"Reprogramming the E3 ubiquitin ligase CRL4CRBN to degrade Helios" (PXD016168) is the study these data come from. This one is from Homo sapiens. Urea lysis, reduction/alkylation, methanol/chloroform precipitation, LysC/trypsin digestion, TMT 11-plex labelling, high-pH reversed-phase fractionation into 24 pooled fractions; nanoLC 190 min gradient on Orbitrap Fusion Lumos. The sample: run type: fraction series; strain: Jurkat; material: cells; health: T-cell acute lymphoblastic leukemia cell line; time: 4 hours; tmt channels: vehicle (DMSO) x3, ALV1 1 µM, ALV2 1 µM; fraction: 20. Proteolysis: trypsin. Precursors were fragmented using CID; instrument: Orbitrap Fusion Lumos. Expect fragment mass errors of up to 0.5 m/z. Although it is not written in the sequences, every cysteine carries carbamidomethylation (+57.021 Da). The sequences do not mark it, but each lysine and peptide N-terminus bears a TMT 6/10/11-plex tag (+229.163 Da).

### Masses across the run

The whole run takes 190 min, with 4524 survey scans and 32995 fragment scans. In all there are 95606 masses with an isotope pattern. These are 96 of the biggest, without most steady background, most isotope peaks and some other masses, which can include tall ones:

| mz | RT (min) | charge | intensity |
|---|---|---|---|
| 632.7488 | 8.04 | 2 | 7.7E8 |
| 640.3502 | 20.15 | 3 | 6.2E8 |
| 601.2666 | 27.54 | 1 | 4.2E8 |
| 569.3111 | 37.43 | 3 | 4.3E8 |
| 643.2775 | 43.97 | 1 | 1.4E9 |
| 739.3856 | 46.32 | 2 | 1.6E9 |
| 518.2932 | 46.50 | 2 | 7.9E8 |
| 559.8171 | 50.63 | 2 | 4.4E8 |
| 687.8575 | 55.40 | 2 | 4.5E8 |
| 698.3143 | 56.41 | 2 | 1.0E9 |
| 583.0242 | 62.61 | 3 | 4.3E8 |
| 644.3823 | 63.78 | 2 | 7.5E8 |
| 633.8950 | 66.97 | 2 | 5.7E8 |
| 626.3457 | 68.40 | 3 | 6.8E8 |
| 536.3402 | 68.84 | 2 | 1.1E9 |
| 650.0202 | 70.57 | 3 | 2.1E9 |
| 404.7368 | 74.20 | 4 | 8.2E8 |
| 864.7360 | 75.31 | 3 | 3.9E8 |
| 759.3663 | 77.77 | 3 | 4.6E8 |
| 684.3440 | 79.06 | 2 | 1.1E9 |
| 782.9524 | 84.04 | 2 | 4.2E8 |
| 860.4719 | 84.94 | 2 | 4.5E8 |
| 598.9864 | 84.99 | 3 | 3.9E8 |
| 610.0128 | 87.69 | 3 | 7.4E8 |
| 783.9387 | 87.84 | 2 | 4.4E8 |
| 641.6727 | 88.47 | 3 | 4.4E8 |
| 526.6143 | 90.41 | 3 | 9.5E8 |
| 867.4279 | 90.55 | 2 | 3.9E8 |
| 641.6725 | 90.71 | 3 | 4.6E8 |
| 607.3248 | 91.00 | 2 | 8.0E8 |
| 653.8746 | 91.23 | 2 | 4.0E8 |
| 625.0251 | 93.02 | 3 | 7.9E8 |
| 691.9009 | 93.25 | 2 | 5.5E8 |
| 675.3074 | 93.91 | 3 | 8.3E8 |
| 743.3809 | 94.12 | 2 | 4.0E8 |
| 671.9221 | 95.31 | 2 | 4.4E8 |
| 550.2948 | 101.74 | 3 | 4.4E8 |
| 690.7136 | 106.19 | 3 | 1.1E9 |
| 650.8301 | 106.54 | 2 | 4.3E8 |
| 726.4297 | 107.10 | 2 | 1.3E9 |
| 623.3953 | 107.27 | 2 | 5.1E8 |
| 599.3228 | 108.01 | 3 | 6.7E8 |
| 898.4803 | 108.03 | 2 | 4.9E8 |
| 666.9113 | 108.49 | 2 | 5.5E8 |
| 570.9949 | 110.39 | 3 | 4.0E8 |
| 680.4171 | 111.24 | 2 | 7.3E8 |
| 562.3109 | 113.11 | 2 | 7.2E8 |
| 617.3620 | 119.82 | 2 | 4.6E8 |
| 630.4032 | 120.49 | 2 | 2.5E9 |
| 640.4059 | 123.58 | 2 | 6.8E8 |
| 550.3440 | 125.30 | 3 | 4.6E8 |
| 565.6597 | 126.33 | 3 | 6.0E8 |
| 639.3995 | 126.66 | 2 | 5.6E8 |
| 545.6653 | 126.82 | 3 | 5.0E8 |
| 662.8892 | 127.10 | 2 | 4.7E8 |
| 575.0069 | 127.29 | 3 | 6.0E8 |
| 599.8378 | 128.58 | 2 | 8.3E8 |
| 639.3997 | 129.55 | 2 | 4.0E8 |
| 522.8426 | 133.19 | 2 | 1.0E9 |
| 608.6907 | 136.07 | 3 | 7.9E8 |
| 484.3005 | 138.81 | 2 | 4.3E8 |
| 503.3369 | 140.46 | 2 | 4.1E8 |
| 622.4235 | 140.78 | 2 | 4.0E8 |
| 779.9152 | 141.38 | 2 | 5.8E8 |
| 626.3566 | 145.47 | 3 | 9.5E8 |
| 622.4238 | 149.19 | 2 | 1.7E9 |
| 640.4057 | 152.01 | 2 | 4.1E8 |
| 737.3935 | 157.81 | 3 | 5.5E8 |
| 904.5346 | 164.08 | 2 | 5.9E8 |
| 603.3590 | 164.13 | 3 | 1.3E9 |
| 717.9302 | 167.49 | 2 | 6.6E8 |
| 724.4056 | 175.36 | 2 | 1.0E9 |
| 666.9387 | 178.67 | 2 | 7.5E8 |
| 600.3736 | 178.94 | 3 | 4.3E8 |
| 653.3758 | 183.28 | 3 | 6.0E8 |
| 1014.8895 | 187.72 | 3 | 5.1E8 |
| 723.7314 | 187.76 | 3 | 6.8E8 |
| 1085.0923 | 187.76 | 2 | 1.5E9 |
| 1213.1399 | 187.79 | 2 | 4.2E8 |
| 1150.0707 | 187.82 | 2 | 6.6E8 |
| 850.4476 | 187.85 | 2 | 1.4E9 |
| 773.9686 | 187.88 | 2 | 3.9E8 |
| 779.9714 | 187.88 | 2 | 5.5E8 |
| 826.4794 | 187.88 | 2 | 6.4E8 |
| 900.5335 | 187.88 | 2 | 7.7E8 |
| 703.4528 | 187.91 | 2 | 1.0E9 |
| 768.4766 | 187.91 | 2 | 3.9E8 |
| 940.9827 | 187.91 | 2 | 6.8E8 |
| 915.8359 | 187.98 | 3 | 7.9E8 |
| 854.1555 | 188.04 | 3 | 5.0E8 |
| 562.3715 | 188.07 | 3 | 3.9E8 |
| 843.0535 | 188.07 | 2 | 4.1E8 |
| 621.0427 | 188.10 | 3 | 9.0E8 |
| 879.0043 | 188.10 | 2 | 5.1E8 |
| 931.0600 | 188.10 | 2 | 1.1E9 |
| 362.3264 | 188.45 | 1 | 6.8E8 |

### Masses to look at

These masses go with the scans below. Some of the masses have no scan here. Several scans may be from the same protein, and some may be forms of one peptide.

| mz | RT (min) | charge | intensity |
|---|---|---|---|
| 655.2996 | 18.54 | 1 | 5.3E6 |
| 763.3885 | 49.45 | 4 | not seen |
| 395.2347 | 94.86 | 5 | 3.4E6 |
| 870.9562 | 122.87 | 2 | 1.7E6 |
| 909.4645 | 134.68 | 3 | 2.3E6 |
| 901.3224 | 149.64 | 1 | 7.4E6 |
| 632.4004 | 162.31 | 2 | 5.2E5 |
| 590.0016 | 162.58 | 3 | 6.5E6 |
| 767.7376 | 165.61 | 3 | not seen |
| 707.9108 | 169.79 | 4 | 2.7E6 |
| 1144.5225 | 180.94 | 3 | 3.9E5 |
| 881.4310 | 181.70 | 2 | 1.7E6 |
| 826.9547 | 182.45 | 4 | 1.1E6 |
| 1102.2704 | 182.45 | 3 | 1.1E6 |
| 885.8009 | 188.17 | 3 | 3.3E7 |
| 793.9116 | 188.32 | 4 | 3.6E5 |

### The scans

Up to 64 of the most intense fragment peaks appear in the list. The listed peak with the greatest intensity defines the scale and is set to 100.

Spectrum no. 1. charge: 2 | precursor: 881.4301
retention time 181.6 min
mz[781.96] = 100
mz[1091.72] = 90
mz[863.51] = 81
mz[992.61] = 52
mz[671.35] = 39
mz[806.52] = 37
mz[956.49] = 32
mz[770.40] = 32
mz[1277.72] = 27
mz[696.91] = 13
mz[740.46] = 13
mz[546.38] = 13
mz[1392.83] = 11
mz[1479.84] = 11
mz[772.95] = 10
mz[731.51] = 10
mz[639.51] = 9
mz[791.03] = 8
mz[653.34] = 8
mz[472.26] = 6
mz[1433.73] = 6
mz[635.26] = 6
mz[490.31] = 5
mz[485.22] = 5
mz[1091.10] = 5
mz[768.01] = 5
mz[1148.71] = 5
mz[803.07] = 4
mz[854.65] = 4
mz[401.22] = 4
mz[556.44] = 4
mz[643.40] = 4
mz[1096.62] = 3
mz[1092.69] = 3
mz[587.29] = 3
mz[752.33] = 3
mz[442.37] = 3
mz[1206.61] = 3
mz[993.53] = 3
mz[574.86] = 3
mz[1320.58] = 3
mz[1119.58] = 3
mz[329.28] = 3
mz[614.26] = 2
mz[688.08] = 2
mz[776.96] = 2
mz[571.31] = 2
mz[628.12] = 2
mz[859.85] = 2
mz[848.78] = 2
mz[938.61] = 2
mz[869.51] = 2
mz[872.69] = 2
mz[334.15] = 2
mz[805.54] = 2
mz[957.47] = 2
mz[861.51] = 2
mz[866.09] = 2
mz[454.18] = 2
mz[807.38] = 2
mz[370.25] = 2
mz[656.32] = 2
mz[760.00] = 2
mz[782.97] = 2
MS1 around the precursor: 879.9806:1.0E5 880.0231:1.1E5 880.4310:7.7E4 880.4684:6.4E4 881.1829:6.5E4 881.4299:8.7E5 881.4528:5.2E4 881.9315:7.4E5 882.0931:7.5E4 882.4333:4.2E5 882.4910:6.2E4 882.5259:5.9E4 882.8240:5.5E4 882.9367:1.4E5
Top hit: VLNSYWVGEDSTY
Probability: 99%
Other possibilities: nothing close
From: Large ribosomal subunit protein eL15 (RPL15, P61313)
Annotation: 370.25 = y3 +STY, 485.22 = y4 +D, 614.26 = y5 +E, 671.35 = y6 +G, 770.40 = y7 +V, 956.49 = y8 +W, 1119.58 = y9 +Y, 1206.61 = y10 +S, 1320.58 = y11 +N, 1433.73 = y12 +L, 329.28 = b1 +V, 442.37 = b2 +L, 556.44 = b3 +N, 643.40 = b4 +S, 806.52 = b5 +Y, 992.61 = b6 +W, 1091.72 = b7 +V, 1148.71 = b8 +G, 1277.72 = b9 +E, 1392.83 = b10 +D, 1479.84 = b11 +S, 653.34 = y6-H2O, 752.33 = y7-H2O, 938.61 = y8-H2O, 872.69 = precursor-H2O^2, 807.38 = b5 13C, 957.47 = y8 13C, 993.53 = b6 13C, 1092.69 = b7 13C

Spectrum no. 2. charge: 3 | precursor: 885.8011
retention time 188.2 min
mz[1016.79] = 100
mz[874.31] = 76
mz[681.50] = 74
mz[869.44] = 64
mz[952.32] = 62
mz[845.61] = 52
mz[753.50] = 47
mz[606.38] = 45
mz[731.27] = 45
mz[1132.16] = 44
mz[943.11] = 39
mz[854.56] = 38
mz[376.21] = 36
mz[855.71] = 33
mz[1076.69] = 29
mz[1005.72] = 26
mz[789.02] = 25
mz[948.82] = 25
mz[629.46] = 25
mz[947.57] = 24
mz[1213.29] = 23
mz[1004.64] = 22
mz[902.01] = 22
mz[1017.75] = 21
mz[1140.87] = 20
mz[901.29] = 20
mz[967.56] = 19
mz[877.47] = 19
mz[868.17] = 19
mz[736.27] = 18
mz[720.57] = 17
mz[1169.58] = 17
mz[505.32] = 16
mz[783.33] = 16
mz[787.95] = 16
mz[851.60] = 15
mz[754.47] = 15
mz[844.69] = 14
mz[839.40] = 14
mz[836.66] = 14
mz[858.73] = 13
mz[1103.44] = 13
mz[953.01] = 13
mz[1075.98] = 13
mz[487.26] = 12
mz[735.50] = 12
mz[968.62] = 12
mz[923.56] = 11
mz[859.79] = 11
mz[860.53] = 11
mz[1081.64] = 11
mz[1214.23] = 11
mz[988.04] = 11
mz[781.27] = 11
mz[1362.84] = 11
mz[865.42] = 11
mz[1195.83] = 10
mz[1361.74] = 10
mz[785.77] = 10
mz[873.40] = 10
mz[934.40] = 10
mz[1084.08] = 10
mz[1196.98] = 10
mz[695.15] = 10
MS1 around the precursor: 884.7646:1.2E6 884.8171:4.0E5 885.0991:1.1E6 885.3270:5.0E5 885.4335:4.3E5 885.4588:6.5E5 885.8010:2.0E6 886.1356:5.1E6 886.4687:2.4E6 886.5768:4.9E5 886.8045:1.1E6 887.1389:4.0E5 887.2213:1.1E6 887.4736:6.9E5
Top hit: EGGVFDLGPFIVDLITFTEGSGR
Probability: 99%
Other possibilities: nothing close
From: Interferon regulatory factor 3 (IRF3, Q14653)
Annotation: 376.21 = y4, 505.32 = y5 +E, 606.38 = y6 +T, 753.50 = y7 +F, 854.56 = y8 +T, 967.56 = y9 +I, 1195.83 = y11 +DL, 947.57 = b7, 1004.64 = b8 +G, 1361.74 = b11 +PFI, 681.50 = b11^2, 731.27 = b12^2 +V, 952.32 = b16^2, 943.11 = b16-H2O^2, 1016.79 = b17-H2O^2, 754.47 = y7 13C, 968.62 = y9 13C, 1196.98 = y11 13C, 1362.84 = b11 13C

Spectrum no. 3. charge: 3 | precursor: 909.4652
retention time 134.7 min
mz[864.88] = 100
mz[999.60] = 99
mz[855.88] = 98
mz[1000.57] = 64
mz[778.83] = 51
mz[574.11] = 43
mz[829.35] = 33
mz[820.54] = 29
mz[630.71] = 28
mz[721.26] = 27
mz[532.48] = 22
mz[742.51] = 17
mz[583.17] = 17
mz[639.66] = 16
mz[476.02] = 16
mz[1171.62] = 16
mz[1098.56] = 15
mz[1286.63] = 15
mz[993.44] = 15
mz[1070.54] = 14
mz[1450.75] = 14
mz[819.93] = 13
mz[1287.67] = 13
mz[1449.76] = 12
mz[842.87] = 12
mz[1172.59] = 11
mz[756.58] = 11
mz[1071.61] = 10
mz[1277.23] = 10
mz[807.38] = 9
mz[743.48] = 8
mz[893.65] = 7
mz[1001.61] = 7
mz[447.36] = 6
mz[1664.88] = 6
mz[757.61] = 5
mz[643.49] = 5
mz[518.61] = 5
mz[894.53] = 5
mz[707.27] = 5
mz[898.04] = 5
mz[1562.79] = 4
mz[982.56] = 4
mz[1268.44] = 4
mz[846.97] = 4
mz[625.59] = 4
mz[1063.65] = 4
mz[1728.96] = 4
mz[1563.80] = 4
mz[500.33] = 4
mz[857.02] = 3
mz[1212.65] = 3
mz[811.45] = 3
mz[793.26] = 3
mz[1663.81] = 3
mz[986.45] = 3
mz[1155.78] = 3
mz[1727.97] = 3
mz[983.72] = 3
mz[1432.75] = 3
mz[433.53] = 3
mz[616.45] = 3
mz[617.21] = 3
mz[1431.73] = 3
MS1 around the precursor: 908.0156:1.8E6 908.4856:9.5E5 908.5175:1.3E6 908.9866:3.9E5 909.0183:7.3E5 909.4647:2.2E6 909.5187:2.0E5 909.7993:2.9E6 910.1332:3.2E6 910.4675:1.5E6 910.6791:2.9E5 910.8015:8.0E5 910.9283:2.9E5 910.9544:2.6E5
Top hit: VEANLHGLTLYDTAPCPINNER
Probability: 99%
Other possibilities: nothing close
From: DNA damage-regulated autophagy modulator protein 2 (DRAM2, Q6UX65)
Annotation: 742.51 = y6, 999.60 = y8 +PC, 500.33 = y8^2, 1070.54 = y9 +A, 1171.62 = y10 +T, 1286.63 = y11 +D, 1449.76 = y12 +Y, 1562.79 = y13 +L, 1663.81 = y14 +T, 643.49 = b4, 756.58 = b5 +L, 893.65 = b6 +H, 447.36 = b6^2, 476.02 = b7^2 +G, 1063.65 = b8 +L, 583.17 = b9^2 +T, 639.66 = b10^2 +L, 721.26 = b11^2 +Y, 778.83 = b12^2 +D, 829.35 = b13^2 +T, 1727.97 = b14 +A, 864.88 = b14^2, 993.44 = b16^2 +PC, 1098.56 = b18^2 +PI, 982.56 = y8-NH3, 1431.73 = y12-H2O, 1432.75 = y12-NH3, 574.11 = b9-H2O^2, 630.71 = b10-H2O^2, 532.48 = b8^2 or y4, 743.48 = y6 13C, 757.61 = b5 13C, 983.72 = y8-NH3 13C, 1000.57 = y8 13C, 1071.61 = y9 13C, 1172.59 = y10 13C, 1287.67 = y11 13C, 1450.75 = y12 13C, 1563.80 = y13 13C

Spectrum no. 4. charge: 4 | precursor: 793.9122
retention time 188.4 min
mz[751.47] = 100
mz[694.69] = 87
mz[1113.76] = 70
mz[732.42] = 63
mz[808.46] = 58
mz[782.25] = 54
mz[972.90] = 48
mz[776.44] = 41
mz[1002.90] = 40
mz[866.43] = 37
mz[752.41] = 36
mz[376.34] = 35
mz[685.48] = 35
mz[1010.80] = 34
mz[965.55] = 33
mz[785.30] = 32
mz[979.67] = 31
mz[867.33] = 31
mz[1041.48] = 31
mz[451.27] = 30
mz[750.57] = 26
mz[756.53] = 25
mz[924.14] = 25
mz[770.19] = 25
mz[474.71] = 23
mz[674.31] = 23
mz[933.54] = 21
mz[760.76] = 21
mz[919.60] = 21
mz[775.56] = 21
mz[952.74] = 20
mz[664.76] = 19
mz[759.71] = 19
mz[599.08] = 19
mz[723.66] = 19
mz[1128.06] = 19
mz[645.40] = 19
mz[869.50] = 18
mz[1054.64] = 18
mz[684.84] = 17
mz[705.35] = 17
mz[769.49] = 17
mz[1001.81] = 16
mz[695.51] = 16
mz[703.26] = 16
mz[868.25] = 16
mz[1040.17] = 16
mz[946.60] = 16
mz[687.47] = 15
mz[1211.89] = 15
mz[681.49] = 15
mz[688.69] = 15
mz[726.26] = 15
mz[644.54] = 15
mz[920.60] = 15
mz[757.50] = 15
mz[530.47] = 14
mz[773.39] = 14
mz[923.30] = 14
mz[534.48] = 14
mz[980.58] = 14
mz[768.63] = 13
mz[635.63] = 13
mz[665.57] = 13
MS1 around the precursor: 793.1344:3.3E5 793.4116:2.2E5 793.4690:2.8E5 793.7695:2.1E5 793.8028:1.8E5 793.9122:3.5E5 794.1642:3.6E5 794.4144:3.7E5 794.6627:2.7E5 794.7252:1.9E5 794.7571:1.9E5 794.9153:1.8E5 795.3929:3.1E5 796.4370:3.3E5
Top hit: IQVDAYFSPIHSQLDHLLDPSSFTGR
Probability: 98%
Other possibilities: nothing close
From: Adenylosuccinate lyase (ADSL, P30566)
Annotation: 751.47 = y7, 376.34 = y7^2, 866.43 = y8 +D, 979.67 = y9 +L, 1010.80 = y18^2, 685.48 = b4, 756.53 = b5 +A, 919.60 = b6 +Y, 972.90 = b15^2, 1041.48 = b16^2 +H, 694.69 = b16^3, 732.42 = b17^3 +L, 1211.89 = b19^2 +LD, 808.46 = b19^3, 752.41 = y7 13C, 757.50 = b5 13C, 920.60 = b6 13C, 980.58 = y9 13C

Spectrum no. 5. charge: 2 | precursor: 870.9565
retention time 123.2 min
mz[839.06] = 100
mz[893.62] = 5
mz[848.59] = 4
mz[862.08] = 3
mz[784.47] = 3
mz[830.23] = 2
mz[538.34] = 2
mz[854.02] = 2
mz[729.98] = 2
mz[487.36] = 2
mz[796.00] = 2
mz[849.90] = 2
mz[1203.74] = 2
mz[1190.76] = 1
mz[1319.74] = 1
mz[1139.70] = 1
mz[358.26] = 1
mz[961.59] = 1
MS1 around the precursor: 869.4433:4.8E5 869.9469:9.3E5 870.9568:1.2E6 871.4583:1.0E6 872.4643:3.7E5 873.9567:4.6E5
Top hit: QEM[Oxidation]VDIIETVYR
Probability: 90%
Other possibilities: nothing close
From: Thioredoxin-like protein 4A (TXNL4A, P83876)
Annotation: 538.34 = y4, 893.62 = y7 +IIE, 487.36 = b2 +QE, 848.59 = b5 +M[Oxidation]VD, 961.59 = b6 +I, 1203.74 = b8 +IE, 862.08 = precursor-H2O^2

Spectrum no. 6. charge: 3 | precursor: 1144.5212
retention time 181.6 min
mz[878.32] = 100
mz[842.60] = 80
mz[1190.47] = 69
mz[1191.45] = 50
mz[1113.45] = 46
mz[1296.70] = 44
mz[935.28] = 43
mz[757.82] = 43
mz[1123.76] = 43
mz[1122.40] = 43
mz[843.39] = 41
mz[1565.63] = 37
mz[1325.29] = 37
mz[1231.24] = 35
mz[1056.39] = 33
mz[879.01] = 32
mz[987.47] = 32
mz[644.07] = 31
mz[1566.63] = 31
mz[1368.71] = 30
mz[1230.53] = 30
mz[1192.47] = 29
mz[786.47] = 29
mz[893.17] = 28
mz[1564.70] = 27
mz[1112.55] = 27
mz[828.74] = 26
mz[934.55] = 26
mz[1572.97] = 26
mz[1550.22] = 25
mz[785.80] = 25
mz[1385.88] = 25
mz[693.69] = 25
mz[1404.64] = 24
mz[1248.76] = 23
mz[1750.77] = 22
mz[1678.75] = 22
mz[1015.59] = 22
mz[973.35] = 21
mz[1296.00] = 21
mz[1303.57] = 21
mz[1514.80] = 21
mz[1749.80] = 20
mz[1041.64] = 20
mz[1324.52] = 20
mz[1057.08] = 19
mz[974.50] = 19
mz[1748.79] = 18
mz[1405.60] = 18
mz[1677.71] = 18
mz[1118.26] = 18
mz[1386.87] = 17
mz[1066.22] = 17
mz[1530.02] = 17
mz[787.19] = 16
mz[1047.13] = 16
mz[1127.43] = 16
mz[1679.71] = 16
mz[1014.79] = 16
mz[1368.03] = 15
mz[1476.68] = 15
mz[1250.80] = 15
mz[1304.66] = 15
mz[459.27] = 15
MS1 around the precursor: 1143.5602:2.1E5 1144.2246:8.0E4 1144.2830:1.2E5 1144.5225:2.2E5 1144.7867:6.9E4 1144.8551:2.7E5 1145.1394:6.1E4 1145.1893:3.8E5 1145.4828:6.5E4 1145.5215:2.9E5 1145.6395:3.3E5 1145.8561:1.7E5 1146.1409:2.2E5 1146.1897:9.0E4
Top hit: NDLNHSTQFVQGLALCTLGCM[Oxidation]GSSEMCR
Probability: 45%
Other possibilities: NDLNHSTQFVQGLALCTLGCMGSSEM[Oxidation]CR - 45%
From: AP-1 complex subunit gamma-1 (AP1G1, O43747)
Annotation, assuming the first: 973.35 = y8, 1190.47 = y10 +GC, 1303.57 = y11 +L, 1404.64 = y12 +T, 1564.70 = y13 +C, 1677.71 = y14 +L, 1748.79 = y15 +A, 459.27 = b2 +ND, 644.07 = b9^2, 1385.88 = b10 +V, 693.69 = b10^2, 757.82 = b11^2 +Q, 785.80 = b12^2 +G, 842.60 = b13^2 +L, 878.32 = b14^2 +A, 934.55 = b15^2 +L, 1014.79 = b16^2 +C, 1230.53 = b20^2, 1368.71 = b10-NH3, 1112.55 = b18-H2O^2, 1191.45 = y10 13C, 1304.66 = y11 13C, 1386.87 = b10 13C, 1405.60 = y12 13C, 1678.75 = y14 13C, 1749.80 = y15 13C

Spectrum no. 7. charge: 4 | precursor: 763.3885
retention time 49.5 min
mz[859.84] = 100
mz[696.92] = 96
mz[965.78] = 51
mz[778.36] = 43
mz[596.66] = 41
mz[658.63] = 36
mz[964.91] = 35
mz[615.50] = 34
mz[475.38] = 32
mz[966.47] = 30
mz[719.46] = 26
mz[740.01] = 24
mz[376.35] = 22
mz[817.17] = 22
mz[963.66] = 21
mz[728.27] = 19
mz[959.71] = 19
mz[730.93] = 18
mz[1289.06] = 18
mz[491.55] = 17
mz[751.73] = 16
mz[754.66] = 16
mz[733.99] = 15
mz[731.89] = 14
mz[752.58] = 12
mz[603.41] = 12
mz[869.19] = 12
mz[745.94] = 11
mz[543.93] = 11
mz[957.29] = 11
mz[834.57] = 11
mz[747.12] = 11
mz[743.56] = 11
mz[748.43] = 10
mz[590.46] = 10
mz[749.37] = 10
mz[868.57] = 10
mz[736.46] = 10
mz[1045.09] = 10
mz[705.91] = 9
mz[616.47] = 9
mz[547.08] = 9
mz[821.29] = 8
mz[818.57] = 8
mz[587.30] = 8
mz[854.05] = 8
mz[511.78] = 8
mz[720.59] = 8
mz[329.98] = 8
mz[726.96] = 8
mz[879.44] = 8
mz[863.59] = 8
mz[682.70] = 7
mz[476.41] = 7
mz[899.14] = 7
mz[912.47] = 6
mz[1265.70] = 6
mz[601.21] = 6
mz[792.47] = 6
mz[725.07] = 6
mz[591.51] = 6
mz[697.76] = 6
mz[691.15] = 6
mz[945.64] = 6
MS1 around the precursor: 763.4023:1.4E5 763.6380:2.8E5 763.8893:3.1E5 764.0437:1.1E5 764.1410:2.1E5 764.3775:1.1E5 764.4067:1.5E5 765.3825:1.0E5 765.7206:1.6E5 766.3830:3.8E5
Top hit: KVGGGGTAGGDRWEGEDEDEDVK
Probability: 99%
Other possibilities: nothing close
From: Eukaryotic translation initiation factor 3 subunit J (EIF3J, O75822)
Annotation: 376.35 = y1 +K, 475.38 = y2 +V, 590.46 = y3 +D, 719.46 = y4 +E, 834.57 = y5 +D, 963.66 = y6 +E, 868.57 = y12^2, 587.30 = b1 +K, 743.56 = b3 +VG, 543.93 = b8^2, 601.21 = b10^2 +GG, 736.46 = b12^2 +DR, 491.55 = b12^3, 596.66 = b14^3 +WE, 615.50 = b15^3 +G, 696.92 = b17^3 +ED, 740.01 = b18^3 +E, 778.36 = b19^3 +D, 1289.06 = b21^2 +ED, 658.63 = b11^2 or a2, 476.41 = y2 13C, 720.59 = y4 13C

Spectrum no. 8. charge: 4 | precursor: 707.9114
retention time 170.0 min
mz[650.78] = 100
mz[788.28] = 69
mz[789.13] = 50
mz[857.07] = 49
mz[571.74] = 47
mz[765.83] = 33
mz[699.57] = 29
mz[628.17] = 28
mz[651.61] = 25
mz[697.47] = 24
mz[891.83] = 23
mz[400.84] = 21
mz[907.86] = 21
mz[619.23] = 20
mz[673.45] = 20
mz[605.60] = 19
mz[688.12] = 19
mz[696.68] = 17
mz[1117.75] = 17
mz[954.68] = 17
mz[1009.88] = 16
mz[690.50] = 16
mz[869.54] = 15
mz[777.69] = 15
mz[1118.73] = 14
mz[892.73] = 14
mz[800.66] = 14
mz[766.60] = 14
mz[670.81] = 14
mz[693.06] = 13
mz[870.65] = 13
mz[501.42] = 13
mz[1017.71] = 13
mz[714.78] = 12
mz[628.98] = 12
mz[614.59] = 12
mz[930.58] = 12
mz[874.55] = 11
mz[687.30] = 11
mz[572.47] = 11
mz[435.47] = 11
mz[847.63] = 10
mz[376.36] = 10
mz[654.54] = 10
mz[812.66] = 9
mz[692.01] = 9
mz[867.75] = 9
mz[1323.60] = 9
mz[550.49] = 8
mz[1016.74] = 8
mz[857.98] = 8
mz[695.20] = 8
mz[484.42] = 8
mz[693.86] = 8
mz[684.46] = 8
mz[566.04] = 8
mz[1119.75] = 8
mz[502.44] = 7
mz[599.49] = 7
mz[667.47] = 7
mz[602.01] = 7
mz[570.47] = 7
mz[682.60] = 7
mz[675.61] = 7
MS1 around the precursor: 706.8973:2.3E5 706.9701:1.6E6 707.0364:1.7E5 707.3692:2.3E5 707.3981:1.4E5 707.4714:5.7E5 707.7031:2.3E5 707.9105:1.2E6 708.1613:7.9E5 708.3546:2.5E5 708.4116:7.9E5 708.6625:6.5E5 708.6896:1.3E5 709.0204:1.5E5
Top hit: ASLPTLGFTHFQPAQLTTVGKR
Probability: 99%
Other possibilities: nothing close
From: Adenylosuccinate lyase (ADSL, P30566)
Annotation: 602.01 = y9^2, 650.78 = y10^2 +P, 714.78 = y11^2 +Q, 788.28 = y12^2 +F, 571.74 = y13^3 +H, 501.42 = b3 +ASL, 699.57 = b5 +PT, 812.66 = b6 +L, 869.54 = b7 +G, 1016.74 = b8 +F, 1117.75 = b9 +T, 628.17 = b10^2 +H, 765.83 = b12^2 +FQ, 572.47 = y3-NH3, 570.47 = a4, 1118.73 = b9 13C

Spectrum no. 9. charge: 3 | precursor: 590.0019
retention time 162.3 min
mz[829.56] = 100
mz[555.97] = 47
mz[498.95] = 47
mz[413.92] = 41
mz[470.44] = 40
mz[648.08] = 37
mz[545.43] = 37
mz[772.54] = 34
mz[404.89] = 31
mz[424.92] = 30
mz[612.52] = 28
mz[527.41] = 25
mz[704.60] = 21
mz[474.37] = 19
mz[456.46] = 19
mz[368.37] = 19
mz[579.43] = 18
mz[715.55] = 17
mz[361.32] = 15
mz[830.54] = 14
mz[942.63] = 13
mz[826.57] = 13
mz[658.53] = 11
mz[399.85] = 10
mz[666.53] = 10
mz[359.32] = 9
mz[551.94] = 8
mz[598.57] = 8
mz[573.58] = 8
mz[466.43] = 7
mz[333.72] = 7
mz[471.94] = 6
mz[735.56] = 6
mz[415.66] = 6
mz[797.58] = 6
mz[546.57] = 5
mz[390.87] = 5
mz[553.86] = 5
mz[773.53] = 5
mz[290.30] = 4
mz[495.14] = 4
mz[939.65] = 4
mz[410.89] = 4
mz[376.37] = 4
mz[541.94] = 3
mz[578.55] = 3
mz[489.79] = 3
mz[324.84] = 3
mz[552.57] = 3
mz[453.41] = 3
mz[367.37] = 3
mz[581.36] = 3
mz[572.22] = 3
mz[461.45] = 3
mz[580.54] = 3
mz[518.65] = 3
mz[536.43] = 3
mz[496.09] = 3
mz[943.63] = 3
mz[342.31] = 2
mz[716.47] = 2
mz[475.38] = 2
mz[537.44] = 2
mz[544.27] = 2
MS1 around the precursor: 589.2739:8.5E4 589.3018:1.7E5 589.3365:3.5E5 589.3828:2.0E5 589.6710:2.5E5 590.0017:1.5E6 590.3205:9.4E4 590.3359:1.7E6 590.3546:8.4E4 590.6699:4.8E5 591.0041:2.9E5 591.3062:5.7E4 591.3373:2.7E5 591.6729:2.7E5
Top hit: HVLSCLGGGLALWR
Probability: 99%
Other possibilities: nothing close
From: Interferon regulatory factor 3 (IRF3, Q14653)
Annotation: 361.32 = y2 +WR, 474.37 = y3 +L, 545.43 = y4 +A, 658.53 = y5 +L, 715.55 = y6 +G, 772.54 = y7 +G, 829.56 = y8 +G, 942.63 = y9 +L, 471.94 = y9^2, 551.94 = y10^2 +C, 367.37 = b1 +H, 466.43 = b2 +V, 579.43 = b3 +L, 290.30 = b3^2, 666.53 = b4 +S, 826.57 = b5 +C, 413.92 = b5^2, 939.65 = b6 +L, 470.44 = b6^2, 498.95 = b7^2 +G, 555.97 = b9^2 +GG, 612.52 = b10^2 +L, 648.08 = b11^2 +A, 704.60 = b12^2 +L, 797.58 = b13^2 +W, 456.46 = y3-H2O, 527.41 = b8^2 or y4-H2O, 475.38 = y3 13C, 546.57 = y4 13C, 580.54 = b3 13C, 716.47 = y6 13C, 773.53 = y7 13C, 830.54 = y8 13C, 943.63 = y9 13C

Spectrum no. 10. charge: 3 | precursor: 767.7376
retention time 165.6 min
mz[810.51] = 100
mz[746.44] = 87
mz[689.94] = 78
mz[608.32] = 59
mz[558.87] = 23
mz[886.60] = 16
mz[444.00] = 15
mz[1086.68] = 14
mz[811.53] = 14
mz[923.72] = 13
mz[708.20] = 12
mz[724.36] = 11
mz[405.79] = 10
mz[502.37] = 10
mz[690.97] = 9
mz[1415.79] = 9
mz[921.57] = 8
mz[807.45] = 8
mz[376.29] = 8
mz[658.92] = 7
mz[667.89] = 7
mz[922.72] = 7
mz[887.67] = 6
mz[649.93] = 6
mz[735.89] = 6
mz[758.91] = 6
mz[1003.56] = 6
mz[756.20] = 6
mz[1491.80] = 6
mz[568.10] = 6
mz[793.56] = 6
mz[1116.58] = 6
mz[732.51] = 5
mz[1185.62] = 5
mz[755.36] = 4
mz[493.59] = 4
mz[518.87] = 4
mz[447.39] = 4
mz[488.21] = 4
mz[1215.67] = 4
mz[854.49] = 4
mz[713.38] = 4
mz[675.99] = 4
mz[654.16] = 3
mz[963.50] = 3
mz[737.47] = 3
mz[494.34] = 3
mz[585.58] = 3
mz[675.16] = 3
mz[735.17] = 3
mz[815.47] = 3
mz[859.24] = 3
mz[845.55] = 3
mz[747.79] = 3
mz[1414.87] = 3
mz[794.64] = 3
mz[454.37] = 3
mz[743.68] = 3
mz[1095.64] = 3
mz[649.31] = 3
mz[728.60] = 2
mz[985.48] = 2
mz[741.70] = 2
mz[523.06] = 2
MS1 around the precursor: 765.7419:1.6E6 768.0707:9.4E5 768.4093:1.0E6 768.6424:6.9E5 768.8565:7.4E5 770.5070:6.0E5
Top hit: ECCQPVLVYIPPQAELR
Probability: 99%
Other possibilities: nothing close
From: Acetyl-CoA carboxylase 1 (ACACA, Q13085)
Annotation: 713.38 = y6, 810.51 = y7 +P, 405.79 = y7^2, 923.72 = y8 +I, 1086.68 = y9 +Y, 1185.62 = y10 +V, 649.93 = y11^2 +L, 807.45 = b4, 1003.56 = b6 +PV, 1116.58 = b7 +L, 558.87 = b7^2, 1215.67 = b8 +V, 608.32 = b8^2, 689.94 = b9^2 +Y, 1491.80 = b10 +I, 746.44 = b10^2, 793.56 = y7-NH3, 886.60 = b5-H2O, 985.48 = b6-H2O, 502.37 = b6^2 or b2-NH3, 794.64 = y7-NH3 13C, 811.53 = y7 13C, 887.67 = b5-H2O 13C

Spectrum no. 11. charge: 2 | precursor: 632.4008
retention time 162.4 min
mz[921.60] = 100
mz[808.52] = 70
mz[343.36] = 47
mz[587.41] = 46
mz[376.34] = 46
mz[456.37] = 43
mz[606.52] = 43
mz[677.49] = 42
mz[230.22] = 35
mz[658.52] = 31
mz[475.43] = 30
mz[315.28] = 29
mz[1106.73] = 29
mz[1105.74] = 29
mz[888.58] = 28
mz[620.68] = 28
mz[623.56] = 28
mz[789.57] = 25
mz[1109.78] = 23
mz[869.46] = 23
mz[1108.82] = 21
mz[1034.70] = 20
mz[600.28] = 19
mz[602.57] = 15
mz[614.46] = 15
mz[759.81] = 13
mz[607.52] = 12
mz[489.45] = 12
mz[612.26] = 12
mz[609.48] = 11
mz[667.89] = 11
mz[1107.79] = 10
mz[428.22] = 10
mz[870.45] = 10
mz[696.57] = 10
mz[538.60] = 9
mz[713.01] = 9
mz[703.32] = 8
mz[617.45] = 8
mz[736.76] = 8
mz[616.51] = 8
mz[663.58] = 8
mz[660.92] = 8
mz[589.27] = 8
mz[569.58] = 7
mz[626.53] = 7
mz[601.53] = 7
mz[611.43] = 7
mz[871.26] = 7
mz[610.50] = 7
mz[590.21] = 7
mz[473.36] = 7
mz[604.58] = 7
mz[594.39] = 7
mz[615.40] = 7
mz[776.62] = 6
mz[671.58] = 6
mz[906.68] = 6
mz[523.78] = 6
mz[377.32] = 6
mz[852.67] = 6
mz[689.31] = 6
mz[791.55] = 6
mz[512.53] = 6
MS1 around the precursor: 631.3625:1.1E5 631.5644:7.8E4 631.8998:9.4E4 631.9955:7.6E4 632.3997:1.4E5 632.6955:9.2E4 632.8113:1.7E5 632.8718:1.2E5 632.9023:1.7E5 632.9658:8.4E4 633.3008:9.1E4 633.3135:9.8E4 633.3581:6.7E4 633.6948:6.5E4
Top hit: IIMAMVK
Probability: 99%
Other possibilities: nothing close
From: Adenylosuccinate lyase (ADSL, P30566)
Annotation: 376.34 = y1 +K, 475.43 = y2 +V, 606.52 = y3 +M, 677.49 = y4 +A, 808.52 = y5 +M, 921.60 = y6 +I, 343.36 = b1 +I, 456.37 = b2 +I, 587.41 = b3 +M, 658.52 = b4 +A, 789.57 = b5 +M, 888.58 = b6 +V, 791.55 = y5-NH3, 315.28 = a1, 623.56 = precursor-H2O^2, 377.32 = y1 13C, 607.52 = y3 13C

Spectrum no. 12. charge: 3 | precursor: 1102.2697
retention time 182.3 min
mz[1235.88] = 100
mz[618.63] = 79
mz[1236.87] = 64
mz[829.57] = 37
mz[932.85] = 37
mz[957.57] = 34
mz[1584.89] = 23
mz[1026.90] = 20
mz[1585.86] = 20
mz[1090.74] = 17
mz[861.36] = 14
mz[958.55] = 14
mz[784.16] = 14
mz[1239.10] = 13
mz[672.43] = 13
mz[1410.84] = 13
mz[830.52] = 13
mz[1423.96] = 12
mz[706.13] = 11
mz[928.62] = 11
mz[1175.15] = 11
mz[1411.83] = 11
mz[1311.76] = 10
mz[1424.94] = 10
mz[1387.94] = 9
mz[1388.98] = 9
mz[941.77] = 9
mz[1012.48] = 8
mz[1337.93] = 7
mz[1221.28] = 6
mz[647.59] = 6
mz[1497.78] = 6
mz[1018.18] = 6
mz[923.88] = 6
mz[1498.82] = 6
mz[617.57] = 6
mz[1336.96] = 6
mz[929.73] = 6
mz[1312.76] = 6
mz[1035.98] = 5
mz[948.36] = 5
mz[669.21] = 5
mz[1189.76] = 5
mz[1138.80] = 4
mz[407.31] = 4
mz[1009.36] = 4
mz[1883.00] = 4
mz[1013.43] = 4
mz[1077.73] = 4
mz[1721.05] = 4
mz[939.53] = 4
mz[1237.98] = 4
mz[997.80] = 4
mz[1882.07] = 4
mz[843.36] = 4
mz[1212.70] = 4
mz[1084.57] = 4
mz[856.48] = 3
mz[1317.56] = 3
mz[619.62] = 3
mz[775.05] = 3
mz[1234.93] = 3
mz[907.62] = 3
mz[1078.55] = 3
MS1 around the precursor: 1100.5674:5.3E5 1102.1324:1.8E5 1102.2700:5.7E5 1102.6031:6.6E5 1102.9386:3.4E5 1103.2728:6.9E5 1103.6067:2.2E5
Top hit: SPEEPSTPGTVVSSPSISTPPIVPDIQK
Probability: 99%
Other possibilities: nothing close
From: Pre-mRNA cleavage complex 2 protein Pcf11 (PCF11, O94913)
Annotation: 617.57 = y3 +IQK, 829.57 = y5 +PD, 928.62 = y6 +V, 1138.80 = y8 +PI, 1235.88 = y9 +P, 618.63 = y9^2, 1336.96 = y10 +T, 669.21 = y10^2, 1423.96 = y11 +S, 1721.05 = y14 +PSI, 861.36 = y14^2, 948.36 = y16^2 +SS, 997.80 = y17^2 +V, 1175.15 = y21^2, 1317.56 = y24^2 +PST, 672.43 = b4, 856.48 = b6 +PS, 957.57 = b7 +T, 1212.70 = b10 +PGT, 1311.76 = b11 +V, 1410.84 = b12 +V, 706.13 = b12^2, 1497.78 = b13 +S, 1584.89 = b14 +S, 1882.07 = b17 +PSI, 941.77 = b17^2, 1239.10 = b23^2, 784.16 = b14-H2O^2, 932.85 = b17-H2O^2, 830.52 = y5 13C, 929.73 = y6 13C, 958.55 = b7 13C, 1236.87 = y9 13C, 1312.76 = b11 13C, 1411.83 = b12 13C, 1424.94 = y11 13C, 1498.82 = b13 13C, 1585.86 = b14 13C, 1883.00 = b17 13C

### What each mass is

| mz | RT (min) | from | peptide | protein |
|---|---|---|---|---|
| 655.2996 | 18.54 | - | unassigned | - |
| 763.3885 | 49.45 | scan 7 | KVGGGGTAGGDRWEGEDEDEDVK | EIF3J |
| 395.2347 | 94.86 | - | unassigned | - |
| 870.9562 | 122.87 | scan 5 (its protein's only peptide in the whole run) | QEM[Oxidation]VDIIETVYR | TXNL4A (rests on one peptide) |
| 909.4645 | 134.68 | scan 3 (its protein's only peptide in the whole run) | VEANLHGLTLYDTAPCPINNER | DRAM2 (rests on one peptide) |
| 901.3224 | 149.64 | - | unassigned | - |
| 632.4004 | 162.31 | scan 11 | IIMAMVK | ADSL |
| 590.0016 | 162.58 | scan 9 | HVLSCLGGGLALWR | IRF3 |
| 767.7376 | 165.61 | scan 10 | ECCQPVLVYIPPQAELR | ACACA |
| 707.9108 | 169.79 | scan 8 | ASLPTLGFTHFQPAQLTTVGKR | ADSL |
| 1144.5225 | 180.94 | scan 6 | NDLNHSTQFVQGLALCTLGCM[Oxidation]GSSEMCR (site uncertain) | AP1G1 |
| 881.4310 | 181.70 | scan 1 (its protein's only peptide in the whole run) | VLNSYWVGEDSTY | RPL15 (rests on one peptide) |
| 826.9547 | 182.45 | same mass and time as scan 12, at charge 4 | SPEEPSTPGTVVSSPSISTPPIVPDIQK | PCF11 |
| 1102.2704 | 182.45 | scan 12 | SPEEPSTPGTVVSSPSISTPPIVPDIQK | PCF11 |
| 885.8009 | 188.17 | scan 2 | EGGVFDLGPFIVDLITFTEGSGR | IRF3 |
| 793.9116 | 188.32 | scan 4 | IQVDAYFSPIHSQLDHLLDPSSFTGR | ADSL |

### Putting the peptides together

- Scans 2 and 9: 2 peptides of Interferon regulatory factor 3 (IRF3, Q14653). These scans cover residues 263-276 and 316-338 of its 427 residues.
- Scans 4, 8 and 11: 3 peptides of Adenylosuccinate lyase (ADSL, P30566). These scans cover residues 150-171, 385-391 and 427-452 of its 484 residues.